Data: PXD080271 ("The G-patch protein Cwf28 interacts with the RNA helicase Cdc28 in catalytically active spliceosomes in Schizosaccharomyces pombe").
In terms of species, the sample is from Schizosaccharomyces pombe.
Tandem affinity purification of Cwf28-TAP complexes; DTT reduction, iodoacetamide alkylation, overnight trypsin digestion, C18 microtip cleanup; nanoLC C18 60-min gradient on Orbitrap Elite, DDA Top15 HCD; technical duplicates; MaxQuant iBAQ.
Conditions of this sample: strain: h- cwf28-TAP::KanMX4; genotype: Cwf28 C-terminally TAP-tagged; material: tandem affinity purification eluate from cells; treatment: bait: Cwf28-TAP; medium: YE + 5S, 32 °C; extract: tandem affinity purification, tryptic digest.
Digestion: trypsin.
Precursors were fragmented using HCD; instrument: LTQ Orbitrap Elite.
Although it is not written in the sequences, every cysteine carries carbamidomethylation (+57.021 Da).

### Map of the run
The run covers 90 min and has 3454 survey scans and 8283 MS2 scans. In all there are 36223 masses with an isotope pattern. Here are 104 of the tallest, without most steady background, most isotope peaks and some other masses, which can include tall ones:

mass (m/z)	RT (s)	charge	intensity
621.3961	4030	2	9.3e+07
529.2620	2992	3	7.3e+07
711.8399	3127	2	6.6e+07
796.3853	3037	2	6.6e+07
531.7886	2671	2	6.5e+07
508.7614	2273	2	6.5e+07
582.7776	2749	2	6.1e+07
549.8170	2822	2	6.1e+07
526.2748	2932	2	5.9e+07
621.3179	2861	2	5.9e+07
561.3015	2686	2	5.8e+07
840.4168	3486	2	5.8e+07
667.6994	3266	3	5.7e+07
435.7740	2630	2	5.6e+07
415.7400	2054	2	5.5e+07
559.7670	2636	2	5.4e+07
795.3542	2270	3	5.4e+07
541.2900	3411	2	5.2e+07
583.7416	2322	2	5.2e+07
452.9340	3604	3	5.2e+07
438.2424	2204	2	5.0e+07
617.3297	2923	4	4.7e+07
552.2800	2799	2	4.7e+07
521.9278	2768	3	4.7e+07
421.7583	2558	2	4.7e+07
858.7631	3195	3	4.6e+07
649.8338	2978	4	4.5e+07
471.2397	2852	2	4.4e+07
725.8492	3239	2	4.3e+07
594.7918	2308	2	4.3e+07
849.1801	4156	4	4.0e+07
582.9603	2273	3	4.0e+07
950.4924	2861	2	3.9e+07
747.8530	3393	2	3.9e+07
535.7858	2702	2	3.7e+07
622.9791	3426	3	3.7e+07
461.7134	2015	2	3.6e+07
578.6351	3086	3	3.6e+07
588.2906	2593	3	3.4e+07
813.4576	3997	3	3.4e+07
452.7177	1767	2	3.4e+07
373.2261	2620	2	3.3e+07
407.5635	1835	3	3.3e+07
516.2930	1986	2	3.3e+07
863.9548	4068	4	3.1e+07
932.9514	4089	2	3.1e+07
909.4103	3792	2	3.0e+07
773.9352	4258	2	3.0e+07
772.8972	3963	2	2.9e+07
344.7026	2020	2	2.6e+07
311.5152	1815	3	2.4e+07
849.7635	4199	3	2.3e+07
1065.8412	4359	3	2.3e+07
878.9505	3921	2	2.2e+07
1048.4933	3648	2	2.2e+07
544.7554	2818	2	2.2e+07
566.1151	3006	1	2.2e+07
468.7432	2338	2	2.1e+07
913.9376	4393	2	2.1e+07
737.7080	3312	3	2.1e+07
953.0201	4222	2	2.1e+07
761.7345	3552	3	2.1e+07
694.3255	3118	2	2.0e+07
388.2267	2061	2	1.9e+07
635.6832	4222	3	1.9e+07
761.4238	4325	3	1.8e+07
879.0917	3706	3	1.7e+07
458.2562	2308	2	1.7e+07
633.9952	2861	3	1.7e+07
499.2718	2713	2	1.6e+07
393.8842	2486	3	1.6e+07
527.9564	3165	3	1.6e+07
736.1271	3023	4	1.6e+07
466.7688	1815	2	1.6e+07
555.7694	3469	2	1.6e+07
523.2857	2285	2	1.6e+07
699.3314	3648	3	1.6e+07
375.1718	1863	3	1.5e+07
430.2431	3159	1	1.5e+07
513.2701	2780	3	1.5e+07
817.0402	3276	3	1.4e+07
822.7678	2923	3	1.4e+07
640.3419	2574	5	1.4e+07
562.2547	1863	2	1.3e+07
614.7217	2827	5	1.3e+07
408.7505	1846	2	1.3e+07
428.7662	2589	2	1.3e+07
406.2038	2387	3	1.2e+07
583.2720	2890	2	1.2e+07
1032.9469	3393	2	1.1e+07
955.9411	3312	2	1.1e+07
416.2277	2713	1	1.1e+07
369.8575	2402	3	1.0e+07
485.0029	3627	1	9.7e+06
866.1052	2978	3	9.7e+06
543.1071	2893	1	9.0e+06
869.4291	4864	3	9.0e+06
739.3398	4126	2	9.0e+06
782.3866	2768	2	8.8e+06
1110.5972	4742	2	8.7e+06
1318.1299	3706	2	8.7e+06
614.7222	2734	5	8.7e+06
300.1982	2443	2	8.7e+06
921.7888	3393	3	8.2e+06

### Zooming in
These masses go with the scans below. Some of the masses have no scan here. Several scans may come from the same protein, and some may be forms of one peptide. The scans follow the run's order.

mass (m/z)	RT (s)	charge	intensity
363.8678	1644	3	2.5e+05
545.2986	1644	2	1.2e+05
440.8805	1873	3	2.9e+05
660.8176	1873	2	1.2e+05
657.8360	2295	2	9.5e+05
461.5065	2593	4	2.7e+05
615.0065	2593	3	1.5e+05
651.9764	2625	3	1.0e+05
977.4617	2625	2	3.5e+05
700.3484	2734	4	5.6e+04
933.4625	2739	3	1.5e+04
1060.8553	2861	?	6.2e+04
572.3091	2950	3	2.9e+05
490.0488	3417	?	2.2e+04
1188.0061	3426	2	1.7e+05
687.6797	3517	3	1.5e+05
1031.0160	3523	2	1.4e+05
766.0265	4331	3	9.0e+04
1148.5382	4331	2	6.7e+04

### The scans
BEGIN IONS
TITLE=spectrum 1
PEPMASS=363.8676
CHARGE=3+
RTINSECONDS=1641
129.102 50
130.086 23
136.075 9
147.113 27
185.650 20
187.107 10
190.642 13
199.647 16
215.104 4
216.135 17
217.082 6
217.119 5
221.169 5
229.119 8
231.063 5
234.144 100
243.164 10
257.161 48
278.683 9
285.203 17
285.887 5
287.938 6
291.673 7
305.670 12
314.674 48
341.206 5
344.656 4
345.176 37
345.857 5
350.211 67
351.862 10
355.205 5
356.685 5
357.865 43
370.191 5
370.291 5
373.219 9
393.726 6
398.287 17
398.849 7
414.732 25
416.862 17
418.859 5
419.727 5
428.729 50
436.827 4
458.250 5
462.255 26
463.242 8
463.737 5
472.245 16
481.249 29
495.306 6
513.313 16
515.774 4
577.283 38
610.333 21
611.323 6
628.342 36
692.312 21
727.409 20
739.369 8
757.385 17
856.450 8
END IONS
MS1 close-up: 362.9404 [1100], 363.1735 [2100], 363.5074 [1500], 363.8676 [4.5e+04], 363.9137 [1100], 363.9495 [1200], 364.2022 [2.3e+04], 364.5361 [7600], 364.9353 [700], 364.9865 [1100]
Marked peaks: 147.113 y1, 234.144 y2, 462.255 y4, 577.283 y5, 692.312 y6, 285.203 b2, 398.287 b3, 199.647 b3²⁺, 513.313 b4, 257.161 b4²⁺, 628.342 b5, 314.674 b5²⁺, 727.409 b6, 856.450 b7, 428.729 b7²⁺, 472.245 b8²⁺, 129.102 y1-H2O, 130.086 y1-NH3, 216.135 y2-H2O, 217.119 y2-NH3, 345.176 y3-H2O, 190.642 b3-H2O²⁺, 495.306 b4-H2O, 610.333 b5-H2O, 305.670 b5-H2O²⁺, 355.205 b6-H2O²⁺, 419.727 b7-H2O²⁺, 463.242 b8-H2O²⁺, 463.737 b8-NH3²⁺, 370.291 a3, 357.865 prec-H2O³⁺, 187.107 int DV-CO, 215.104 int DV, 217.082 int ES, 229.119 int LD, 231.063 int DD
Sequence: RKLDDVESK [confident]
Protein: Pre-mRNA-splicing factor cwf5 (cwf5, O59800)

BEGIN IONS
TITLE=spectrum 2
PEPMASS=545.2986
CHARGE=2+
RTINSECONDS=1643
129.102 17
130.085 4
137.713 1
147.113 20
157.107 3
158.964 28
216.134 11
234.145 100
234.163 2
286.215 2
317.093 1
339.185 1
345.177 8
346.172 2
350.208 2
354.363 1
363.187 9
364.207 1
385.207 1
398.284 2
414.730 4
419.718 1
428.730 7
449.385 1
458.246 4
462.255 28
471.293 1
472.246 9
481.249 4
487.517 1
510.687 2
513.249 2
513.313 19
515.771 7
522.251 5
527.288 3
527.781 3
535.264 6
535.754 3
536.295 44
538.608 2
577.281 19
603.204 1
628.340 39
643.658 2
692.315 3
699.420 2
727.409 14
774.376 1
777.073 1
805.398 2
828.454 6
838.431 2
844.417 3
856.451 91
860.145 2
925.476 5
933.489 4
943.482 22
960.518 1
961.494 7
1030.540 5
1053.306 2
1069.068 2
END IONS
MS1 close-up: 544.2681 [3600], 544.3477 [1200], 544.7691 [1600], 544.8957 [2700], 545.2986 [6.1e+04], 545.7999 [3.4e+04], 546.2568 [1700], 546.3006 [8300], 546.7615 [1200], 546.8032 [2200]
The same neutral mass as scan 1, in a different charge state and at about the same time. Shared peaks include that scan's b7, b7²⁺, b8²⁺, y1, y2, y4, y5 and y6.
Marked peaks: 147.113 y1, 234.145 y2, 363.187 y3, 462.255 y4, 577.281 y5, 692.315 y6, 805.398 y7, 933.489 y8, 398.284 b3, 513.313 b4, 628.340 b5, 727.409 b6, 364.207 b6²⁺, 856.451 b7, 428.730 b7²⁺, 943.482 b8, 472.246 b8²⁺, 129.102 y1-H2O, 130.085 y1-NH3, 216.134 y2-H2O, 345.177 y3-H2O, 458.246 y8-H2O²⁺, 925.476 b8-H2O, 828.454 a7, 536.295 prec-H2O²⁺
Sequence: RKLDDVESK [confident]
Protein: Pre-mRNA-splicing factor cwf5 (cwf5, O59800)

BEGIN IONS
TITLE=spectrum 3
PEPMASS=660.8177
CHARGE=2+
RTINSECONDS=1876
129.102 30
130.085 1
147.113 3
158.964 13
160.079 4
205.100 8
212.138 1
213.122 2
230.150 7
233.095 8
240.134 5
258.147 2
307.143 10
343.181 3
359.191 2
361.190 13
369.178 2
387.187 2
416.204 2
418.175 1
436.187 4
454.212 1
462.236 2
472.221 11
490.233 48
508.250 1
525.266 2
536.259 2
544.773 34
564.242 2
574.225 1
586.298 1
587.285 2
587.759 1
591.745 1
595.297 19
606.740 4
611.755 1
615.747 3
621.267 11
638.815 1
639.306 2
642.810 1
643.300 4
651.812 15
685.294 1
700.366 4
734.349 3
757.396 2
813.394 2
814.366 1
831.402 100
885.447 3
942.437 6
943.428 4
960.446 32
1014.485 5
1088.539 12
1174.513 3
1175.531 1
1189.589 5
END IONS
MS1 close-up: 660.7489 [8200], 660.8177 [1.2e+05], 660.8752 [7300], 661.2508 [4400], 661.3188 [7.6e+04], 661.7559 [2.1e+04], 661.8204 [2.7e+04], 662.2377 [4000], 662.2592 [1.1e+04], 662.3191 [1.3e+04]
Marked peaks: 147.113 y1, 307.143 y2, 436.187 y3, 564.242 y4, 621.267 y5, 734.349 y6, 831.402 y7, 416.204 y7²⁺, 960.446 y8, 1088.539 y9, 544.773 y9²⁺, 1189.589 y10, 595.297 y10²⁺, 233.095 b2, 361.190 b3, 490.233 b4, 587.285 b5, 700.366 b6, 757.396 b7, 885.447 b8, 1014.485 b9, 1174.513 b10, 587.759 b10²⁺, 129.102 y1-H2O, 130.085 y1-NH3, 418.175 y3-H2O, 813.394 y7-H2O, 942.437 y8-H2O, 536.259 y9-NH3²⁺, 343.181 b3-H2O, 472.221 b4-H2O, 205.100 a2, 462.236 a4, 651.812 prec-H2O²⁺, 212.138 int TK-H2O, 230.150 int TK, 240.134 int KE-H2O, 258.147 int KE, 359.191 int TKE, 525.266 int PLGQE, 685.294 int PLGQEC
Sequence: MTKEPLGQECK [confident]
Protein: Pre-mRNA-splicing factor cwf5 (cwf5, O59800)

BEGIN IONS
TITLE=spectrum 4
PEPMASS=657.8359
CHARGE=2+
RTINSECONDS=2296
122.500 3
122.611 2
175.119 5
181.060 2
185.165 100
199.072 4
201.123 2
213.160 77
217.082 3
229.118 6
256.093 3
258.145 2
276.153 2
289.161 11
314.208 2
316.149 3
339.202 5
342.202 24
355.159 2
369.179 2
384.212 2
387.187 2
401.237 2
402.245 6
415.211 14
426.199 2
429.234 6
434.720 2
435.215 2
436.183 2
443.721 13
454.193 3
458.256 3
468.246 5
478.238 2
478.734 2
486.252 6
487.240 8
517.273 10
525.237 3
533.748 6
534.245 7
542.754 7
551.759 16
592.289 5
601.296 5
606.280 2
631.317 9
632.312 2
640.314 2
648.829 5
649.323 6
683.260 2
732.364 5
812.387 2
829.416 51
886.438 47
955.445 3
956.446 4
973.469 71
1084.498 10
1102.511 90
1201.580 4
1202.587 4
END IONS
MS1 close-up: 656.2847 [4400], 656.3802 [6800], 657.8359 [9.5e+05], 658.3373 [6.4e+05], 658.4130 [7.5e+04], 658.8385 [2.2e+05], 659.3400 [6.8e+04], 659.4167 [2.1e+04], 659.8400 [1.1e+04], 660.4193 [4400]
Marked peaks: 175.119 y1, 289.161 y2, 402.245 y3, 517.273 y4, 631.317 y5, 732.364 y6, 829.416 y7, 415.211 y7²⁺, 886.438 y8, 443.721 y8²⁺, 973.469 y9, 487.240 y9²⁺, 1102.511 y10, 551.759 y10²⁺, 1201.580 y11, 601.296 y11²⁺, 213.160 b2, 342.202 b3, 429.234 b4, 486.252 b5, 812.387 y7-NH3, 434.720 y8-H2O²⁺, 956.446 y9-NH3, 478.238 y9-H2O²⁺, 1084.498 y10-H2O, 542.754 y10-H2O²⁺, 592.289 y11-H2O²⁺, 468.246 b5-H2O, 185.165 a2, 314.208 a3, 401.237 a4, 648.829 prec-H2O²⁺, 649.323 prec-NH3²⁺, 199.072 int ES-H2O, 201.123 int VE-CO, 217.082 int ES, 229.118 int VE, 316.149 int VES, 1202.587 y11 isotope
Sequence: LVESGPTNDINR [confident]
Protein: Pre-mRNA-splicing factor cwf5 (cwf5, O59800)

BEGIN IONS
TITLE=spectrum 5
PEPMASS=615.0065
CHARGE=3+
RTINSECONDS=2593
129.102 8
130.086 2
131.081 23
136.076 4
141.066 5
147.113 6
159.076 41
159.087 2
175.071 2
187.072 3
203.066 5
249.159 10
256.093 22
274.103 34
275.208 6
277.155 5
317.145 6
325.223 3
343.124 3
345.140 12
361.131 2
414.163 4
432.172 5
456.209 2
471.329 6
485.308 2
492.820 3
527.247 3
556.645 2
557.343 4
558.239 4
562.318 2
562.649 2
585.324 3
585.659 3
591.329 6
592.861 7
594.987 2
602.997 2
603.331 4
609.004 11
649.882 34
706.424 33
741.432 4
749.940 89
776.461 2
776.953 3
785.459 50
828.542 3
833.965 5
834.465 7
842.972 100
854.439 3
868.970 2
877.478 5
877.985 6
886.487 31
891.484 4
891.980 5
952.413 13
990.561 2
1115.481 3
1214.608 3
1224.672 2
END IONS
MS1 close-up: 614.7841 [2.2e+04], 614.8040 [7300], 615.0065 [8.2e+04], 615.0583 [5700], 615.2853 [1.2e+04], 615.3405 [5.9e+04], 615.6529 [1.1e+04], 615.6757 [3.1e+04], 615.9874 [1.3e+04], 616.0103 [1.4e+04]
Marked peaks: 147.113 y1, 275.208 y2, 471.329 y4, 492.820 y8²⁺, 557.343 y9²⁺, 592.861 y10²⁺, 649.882 y11²⁺, 706.424 y12²⁺, 749.940 y13²⁺, 785.459 y14²⁺, 842.972 y15²⁺, 562.318 y15³⁺, 886.487 y16²⁺, 591.329 y16³⁺, 159.076 b2, 274.103 b3, 345.140 b4, 432.172 b5, 129.102 y1-H2O, 130.086 y1-NH3, 741.432 y13-NH3²⁺, 833.965 y15-H2O²⁺, 834.465 y15-NH3²⁺, 877.478 y16-H2O²⁺, 141.066 b2-H2O, 256.093 b3-H2O, 414.163 b5-H2O, 527.247 b6-H2O, 131.081 a2, 317.145 a4, 609.004 prec-H2O³⁺, 175.071 int SD-CO, 187.072 int DA, 203.066 int SD, 325.223 int PVK, 562.649 y15³⁺ isotope, 877.985 y16-H2O²⁺ isotope
Sequence: ASDASLNAERPLFPVKK [confident]
Protein: Pre-mRNA-splicing factor cwf5 (cwf5, O59800)

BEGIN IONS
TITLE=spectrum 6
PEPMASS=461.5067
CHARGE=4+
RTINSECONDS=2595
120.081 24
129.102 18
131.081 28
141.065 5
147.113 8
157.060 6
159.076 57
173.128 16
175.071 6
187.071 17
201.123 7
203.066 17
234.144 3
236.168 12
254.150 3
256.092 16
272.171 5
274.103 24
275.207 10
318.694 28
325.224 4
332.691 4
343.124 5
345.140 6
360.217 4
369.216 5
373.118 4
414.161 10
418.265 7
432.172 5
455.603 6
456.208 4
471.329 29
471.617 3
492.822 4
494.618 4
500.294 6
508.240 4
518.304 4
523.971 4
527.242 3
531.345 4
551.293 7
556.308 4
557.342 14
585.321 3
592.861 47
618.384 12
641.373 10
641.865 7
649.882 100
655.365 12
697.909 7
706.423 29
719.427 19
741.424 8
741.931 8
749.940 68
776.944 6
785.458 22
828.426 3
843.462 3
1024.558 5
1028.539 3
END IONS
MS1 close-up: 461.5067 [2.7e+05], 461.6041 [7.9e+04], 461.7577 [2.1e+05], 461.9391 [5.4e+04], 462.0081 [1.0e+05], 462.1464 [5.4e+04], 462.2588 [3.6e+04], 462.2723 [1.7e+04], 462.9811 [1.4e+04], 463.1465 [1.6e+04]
The same neutral mass as scan 5, at another charge and at about the same time. Recurring here: that scan's y4, y8²⁺, y9²⁺, y10²⁺, y11²⁺, y12²⁺, y13²⁺ and y14²⁺.
Marked peaks: 147.113 y1, 275.207 y2, 471.329 y4, 236.168 y4²⁺, 492.822 y8²⁺, 557.342 y9²⁺, 592.861 y10²⁺, 649.882 y11²⁺, 706.423 y12²⁺, 749.940 y13²⁺, 500.294 y13³⁺, 785.458 y14²⁺, 523.971 y14³⁺, 159.076 b2, 274.103 b3, 345.140 b4, 432.172 b5, 508.240 b10²⁺, 129.102 y1-H2O, 641.373 y11-NH3²⁺, 697.909 y12-NH3²⁺, 741.424 y13-NH3²⁺, 776.944 y14-NH3²⁺, 141.065 b2-H2O, 256.092 b3-H2O, 414.161 b5-H2O, 527.242 b6-H2O, 131.081 a2, 173.128 int SL-CO, 175.071 int SD-CO, 187.071 int DA, 201.123 int SL, 203.066 int SD, 325.224 int PVK, 120.081 imm(F), 741.931 y13-NH3²⁺ isotope
Sequence: ASDASLNAERPLFPVKK [confident]
Protein: Pre-mRNA-splicing factor cwf5 (cwf5, O59800)

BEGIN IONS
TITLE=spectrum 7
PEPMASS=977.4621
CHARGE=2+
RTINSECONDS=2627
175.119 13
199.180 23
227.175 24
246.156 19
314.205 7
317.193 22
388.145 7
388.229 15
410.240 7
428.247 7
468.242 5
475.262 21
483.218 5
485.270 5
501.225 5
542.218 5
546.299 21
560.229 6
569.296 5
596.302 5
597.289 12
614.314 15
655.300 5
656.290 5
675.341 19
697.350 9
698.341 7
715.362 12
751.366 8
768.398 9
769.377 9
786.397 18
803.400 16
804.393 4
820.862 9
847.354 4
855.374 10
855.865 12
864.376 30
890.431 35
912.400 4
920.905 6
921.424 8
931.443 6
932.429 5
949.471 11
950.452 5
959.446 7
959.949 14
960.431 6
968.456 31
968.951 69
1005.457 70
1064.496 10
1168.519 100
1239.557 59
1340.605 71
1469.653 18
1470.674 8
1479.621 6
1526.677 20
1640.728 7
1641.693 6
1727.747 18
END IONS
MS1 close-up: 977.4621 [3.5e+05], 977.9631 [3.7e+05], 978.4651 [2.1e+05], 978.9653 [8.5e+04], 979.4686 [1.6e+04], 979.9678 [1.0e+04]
Marked peaks: 175.119 y1, 246.156 y2, 317.193 y3, 388.229 y4, 475.262 y5, 546.299 y6, 675.341 y7, 803.400 y8, 890.431 y9, 1005.457 y10, 1168.519 y11, 1239.557 y12, 1340.605 y13, 1469.653 y14, 1526.677 y15, 820.862 y16²⁺, 1727.747 y17, 864.376 y17²⁺, 227.175 b2, 314.205 b3, 428.247 b4, 485.270 b5, 614.314 b6, 715.362 b7, 786.397 b8, 1064.496 b10, 855.374 y17-H2O²⁺, 855.865 y17-NH3²⁺, 912.400 y18-NH3²⁺, 410.240 b4-H2O, 468.242 b5-NH3, 596.302 b6-H2O, 597.289 b6-NH3, 697.350 b7-H2O, 698.341 b7-NH3, 769.377 b8-NH3, 931.443 b9-H2O, 932.429 b9-NH3, 199.180 a2, 968.456 prec-H2O²⁺, 968.951 prec-NH3²⁺, 388.145 int SNGE
Sequence: LLSNGETAYDSQEASAAAR [confident]
Protein: Pre-mRNA-splicing factor cwf5 (cwf5, O59800)

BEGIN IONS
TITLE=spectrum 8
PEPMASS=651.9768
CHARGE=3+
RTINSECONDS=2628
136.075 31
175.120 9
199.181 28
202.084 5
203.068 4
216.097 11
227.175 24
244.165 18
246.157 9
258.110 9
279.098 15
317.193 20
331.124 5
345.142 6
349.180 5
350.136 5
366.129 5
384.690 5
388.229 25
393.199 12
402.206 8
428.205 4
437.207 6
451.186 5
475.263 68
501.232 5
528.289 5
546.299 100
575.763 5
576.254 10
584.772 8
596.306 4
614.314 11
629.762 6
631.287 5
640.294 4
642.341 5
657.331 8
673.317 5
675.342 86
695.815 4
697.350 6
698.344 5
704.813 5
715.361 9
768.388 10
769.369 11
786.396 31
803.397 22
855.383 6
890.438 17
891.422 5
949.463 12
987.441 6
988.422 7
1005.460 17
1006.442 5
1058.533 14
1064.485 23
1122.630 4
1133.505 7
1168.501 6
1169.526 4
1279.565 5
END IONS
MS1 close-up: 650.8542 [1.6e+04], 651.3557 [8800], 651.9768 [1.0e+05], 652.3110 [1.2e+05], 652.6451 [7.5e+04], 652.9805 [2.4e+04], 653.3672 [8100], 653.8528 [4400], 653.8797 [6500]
Same neutral mass as scan 7, in a different charge state and at about the same time. The peaks in common include that scan's y3, y4, y5, y6, y7, y8, y9 and y10.
Marked peaks: 175.120 y1, 246.157 y2, 317.193 y3, 388.229 y4, 475.263 y5, 546.299 y6, 675.342 y7, 803.397 y8, 402.206 y8²⁺, 890.438 y9, 1005.460 y10, 584.772 y11²⁺, 227.175 b2, 614.314 b6, 715.361 b7, 786.396 b8, 949.463 b9, 1064.485 b10, 1279.565 b12, 528.289 y6-H2O, 657.331 y7-H2O, 393.199 y8-H2O²⁺, 437.207 y9-NH3²⁺, 987.441 y10-H2O, 988.422 y10-NH3, 575.763 y11-H2O²⁺, 576.254 y11-NH3²⁺, 855.383 y17-H2O²⁺, 596.306 b6-H2O, 697.350 b7-H2O, 698.344 b7-NH3, 768.388 b8-H2O, 769.369 b8-NH3, 1133.505 b11-H2O, 199.181 a2, 202.084 int SN, 216.097 int SQ, 258.110 int QE, 279.098 int YD, 331.124 int DSQ, 345.142 int SQE, 350.136 int AYD, 366.129 int YDS, 451.186 int TAYD, 136.075 imm(Y)
Sequence: LLSNGETAYDSQEASAAAR [confident]
Protein: Pre-mRNA-splicing factor cwf5 (cwf5, O59800)

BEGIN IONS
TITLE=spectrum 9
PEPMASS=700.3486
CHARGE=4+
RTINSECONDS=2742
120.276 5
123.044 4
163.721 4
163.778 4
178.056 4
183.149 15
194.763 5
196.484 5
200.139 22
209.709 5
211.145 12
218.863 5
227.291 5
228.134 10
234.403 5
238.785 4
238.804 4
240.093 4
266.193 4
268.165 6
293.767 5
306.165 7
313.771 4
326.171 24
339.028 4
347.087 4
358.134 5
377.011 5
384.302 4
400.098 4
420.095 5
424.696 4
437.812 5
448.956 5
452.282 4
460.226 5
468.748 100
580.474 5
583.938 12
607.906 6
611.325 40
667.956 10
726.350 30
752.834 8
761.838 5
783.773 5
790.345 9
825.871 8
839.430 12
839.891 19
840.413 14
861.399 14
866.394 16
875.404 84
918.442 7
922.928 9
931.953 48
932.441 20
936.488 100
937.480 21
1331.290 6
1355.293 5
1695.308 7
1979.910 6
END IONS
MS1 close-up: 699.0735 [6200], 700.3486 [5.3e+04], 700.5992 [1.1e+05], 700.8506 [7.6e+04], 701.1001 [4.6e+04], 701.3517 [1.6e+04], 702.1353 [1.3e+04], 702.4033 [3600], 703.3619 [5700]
Marked peaks: 611.325 y5, 306.165 y5²⁺, 726.350 y6, 839.430 y7, 936.488 y8, 468.748 y8²⁺, 228.134 b2, 790.345 b14²⁺, 839.891 b15²⁺, 875.404 b16²⁺, 583.938 b16³⁺, 931.953 b17²⁺, 866.394 b16-H2O²⁺, 922.928 b17-H2O²⁺, 200.139 a2, 183.149 int IP-CO, 211.145 int IP, 268.165 int PAV, 326.171 int PID
Sequence: NIENEDHENTKSPAVAIPIDPNQPR [probable]
Protein: Pre-mRNA-splicing factor cwf5 (cwf5, O59800)

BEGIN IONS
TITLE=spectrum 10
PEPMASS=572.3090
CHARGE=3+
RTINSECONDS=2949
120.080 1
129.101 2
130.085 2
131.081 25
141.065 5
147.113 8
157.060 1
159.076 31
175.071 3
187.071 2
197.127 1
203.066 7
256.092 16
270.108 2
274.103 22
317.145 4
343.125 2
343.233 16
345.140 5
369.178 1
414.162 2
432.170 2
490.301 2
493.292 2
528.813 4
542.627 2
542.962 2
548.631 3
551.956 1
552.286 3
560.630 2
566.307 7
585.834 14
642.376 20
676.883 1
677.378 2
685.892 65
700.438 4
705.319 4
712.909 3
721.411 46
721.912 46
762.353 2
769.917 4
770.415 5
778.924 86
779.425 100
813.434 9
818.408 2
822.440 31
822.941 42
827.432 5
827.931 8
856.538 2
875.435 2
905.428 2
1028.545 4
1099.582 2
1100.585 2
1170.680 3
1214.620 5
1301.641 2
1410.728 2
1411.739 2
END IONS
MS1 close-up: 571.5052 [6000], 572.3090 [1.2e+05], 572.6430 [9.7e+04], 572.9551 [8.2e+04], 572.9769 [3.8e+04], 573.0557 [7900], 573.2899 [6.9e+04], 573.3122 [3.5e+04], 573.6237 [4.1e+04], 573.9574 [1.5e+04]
Against scan 5, the neutral mass is about 128.09 Da lighter. Shared peaks include scan 5's b2, b3, b4, b5 and y1. Moved by the same mass, divided by the ion's charge: scan 5's y4 to 343.233 (y3 here), y9²⁺ to 493.292 (y8²⁺ here), y10²⁺ to 528.813 (y9²⁺ here), y11²⁺ to 585.834 (y10²⁺ here), y12²⁺ to 642.376 (y11²⁺ here).
Marked peaks: 147.113 y1, 343.233 y3, 490.301 y4, 700.438 y6, 856.538 y7, 493.292 y8²⁺, 528.813 y9²⁺, 585.834 y10²⁺, 642.376 y11²⁺, 685.892 y12²⁺, 721.411 y13²⁺, 778.924 y14²⁺, 822.440 y15²⁺, 548.631 y15³⁺, 159.076 b2, 274.103 b3, 345.140 b4, 432.170 b5, 129.101 y1-H2O, 130.085 y1-NH3, 676.883 y12-H2O²⁺, 677.378 y12-NH3²⁺, 769.917 y14-H2O²⁺, 770.415 y14-NH3²⁺, 813.434 y15-H2O²⁺, 141.065 b2-H2O, 256.092 b3-H2O, 414.162 b5-H2O, 131.081 a2, 317.145 a4, 566.307 prec-H2O³⁺, 175.071 int SD-CO, 187.071 int DA, 197.127 int PV, 203.066 int SD, 120.080 imm(F), 721.912 y13²⁺ isotope, 779.425 y14²⁺ isotope, 822.941 y15²⁺ isotope
Sequence: ASDASLNAERPLFPVK [confident]
Protein: Pre-mRNA-splicing factor cwf5 (cwf5, O59800)

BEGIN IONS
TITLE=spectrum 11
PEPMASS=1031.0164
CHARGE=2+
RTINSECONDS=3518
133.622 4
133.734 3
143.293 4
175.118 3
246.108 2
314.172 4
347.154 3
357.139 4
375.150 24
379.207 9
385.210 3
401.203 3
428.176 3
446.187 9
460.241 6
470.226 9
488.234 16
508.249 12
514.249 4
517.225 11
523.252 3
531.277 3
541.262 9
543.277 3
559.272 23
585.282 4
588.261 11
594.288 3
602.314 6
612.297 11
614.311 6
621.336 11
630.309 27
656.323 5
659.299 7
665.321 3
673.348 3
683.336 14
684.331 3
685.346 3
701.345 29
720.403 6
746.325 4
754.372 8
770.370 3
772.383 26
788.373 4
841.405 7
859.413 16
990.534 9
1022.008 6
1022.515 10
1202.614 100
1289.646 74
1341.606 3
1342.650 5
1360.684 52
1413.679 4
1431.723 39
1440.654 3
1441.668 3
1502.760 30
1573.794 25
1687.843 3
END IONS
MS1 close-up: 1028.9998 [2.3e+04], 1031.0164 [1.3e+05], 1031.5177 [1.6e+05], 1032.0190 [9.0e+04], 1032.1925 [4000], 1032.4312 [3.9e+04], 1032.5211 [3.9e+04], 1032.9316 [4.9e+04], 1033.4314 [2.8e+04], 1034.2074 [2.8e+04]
Marked peaks: 175.118 y1, 379.207 y3, 508.249 y4, 621.336 y5, 720.403 y6, 990.534 y9, 1202.614 y11, 1289.646 y12, 1360.684 y13, 1431.723 y14, 1502.760 y15, 1573.794 y16, 246.108 b3, 375.150 b4, 488.234 b5, 559.272 b6, 630.309 b7, 701.345 b8, 772.383 b9, 859.413 b10, 357.139 b4-H2O, 470.226 b5-H2O, 541.262 b6-H2O, 612.297 b7-H2O, 683.336 b8-H2O, 754.372 b9-H2O, 841.405 b10-H2O, 347.154 a4, 460.241 a5, 531.277 a6, 602.314 a7, 673.348 a8, 1022.008 prec-H2O²⁺, 314.172 int AEI, 385.210 int AEIA, 401.203 int SAEI, 1022.515 prec-H2O²⁺ isotope
Sequence: SSAEIAAAASPDGNVVIEGFR [confident]
Protein: Pre-mRNA-splicing factor cwf5 (cwf5, O59800)

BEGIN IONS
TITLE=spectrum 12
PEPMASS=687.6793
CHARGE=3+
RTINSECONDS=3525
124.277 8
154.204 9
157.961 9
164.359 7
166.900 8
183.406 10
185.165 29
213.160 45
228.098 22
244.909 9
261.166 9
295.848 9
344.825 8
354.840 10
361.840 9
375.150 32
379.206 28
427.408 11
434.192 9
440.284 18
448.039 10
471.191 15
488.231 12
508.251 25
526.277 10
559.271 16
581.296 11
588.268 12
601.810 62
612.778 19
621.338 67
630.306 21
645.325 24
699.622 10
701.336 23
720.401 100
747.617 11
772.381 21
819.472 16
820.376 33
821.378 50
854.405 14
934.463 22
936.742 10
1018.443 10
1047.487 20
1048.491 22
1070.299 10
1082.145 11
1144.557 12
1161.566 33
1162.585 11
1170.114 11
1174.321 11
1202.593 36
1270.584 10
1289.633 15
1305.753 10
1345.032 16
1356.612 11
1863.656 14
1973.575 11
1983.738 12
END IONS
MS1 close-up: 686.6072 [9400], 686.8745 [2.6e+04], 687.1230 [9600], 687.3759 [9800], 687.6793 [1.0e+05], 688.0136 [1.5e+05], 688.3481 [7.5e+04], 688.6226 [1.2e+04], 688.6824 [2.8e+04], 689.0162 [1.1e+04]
The same neutral mass as scan 11, at another charge and at about the same time. Shared peaks include scan 11's b8, b9, y3, y4, y5, y6, y11 and y12.
Marked peaks: 379.206 y3, 508.251 y4, 621.338 y5, 720.401 y6, 819.472 y7, 1202.593 y11, 601.810 y11²⁺, 1289.633 y12, 645.325 y12²⁺, 375.150 b4, 488.231 b5, 559.271 b6, 630.306 b7, 701.336 b8, 772.381 b9, 228.098 b3-H2O, 185.165 int VI-CO, 213.160 int VI
Sequence: SSAEIAAAASPDGNVVIEGFR [confident]
Protein: Pre-mRNA-splicing factor cwf5 (cwf5, O59800)

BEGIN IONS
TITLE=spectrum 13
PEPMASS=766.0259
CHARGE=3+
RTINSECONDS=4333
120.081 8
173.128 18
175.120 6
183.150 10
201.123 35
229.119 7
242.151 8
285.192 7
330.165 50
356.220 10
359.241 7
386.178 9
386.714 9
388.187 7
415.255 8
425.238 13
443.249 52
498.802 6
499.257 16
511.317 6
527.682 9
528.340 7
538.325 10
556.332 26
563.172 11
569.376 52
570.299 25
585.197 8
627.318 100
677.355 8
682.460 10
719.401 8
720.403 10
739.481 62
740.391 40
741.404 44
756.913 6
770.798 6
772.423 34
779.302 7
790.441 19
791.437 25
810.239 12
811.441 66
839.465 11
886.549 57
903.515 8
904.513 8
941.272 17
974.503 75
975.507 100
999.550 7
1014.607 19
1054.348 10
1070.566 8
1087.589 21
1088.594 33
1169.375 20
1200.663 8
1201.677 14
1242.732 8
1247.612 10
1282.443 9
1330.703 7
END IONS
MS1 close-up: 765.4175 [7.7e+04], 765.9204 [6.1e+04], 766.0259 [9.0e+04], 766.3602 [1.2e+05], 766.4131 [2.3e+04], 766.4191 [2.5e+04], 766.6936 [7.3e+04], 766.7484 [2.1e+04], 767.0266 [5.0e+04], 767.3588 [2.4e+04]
Marked peaks: 175.120 y1, 359.241 y3, 569.376 y5, 285.192 y5²⁺, 682.460 y6, 739.481 y7, 886.549 y8, 1014.607 y9, 1242.732 y11, 563.172 b4, 810.239 b6, 941.272 b7, 1054.348 b8, 1169.375 b9, 1282.443 b10, 120.081 imm(F)
Sequence: NCCQSCMLDLQFGLPIALR [confident]
Protein: Pre-mRNA-splicing factor cwf5 (cwf5, O59800)

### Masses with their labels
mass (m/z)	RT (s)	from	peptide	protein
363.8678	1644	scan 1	RKLDDVESK	cwf5
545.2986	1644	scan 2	RKLDDVESK	cwf5
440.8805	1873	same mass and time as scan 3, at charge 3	MTKEPLGQECK	cwf5
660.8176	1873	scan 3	MTKEPLGQECK	cwf5
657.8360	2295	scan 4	LVESGPTNDINR	cwf5
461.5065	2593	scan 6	ASDASLNAERPLFPVKK	cwf5
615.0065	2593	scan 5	ASDASLNAERPLFPVKK	cwf5
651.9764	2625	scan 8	LLSNGETAYDSQEASAAAR	cwf5
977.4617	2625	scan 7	LLSNGETAYDSQEASAAAR	cwf5
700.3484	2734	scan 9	NIENEDHENTKSPAVAIPIDPNQPR	cwf5
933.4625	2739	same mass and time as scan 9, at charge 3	NIENEDHENTKSPAVAIPIDPNQPR	cwf5
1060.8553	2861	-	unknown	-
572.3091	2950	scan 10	ASDASLNAERPLFPVK	cwf5
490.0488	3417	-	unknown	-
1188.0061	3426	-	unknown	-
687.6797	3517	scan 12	SSAEIAAAASPDGNVVIEGFR	cwf5
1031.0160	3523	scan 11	SSAEIAAAASPDGNVVIEGFR	cwf5
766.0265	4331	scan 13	NCCQSCMLDLQFGLPIALR	cwf5
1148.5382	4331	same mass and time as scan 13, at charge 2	NCCQSCMLDLQFGLPIALR	cwf5

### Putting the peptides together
- Scans 1, 2, 3, 4, 5, 6, 7, 8, 9, 10, 11, 12 and 13: 9 peptides of Pre-mRNA-splicing factor cwf5 (cwf5, O59800). These scans cover residues 35-45, 78-96, 102-113, 123-141, 159-167, 175-191, 258-278 and 323-347 of its 354 residues.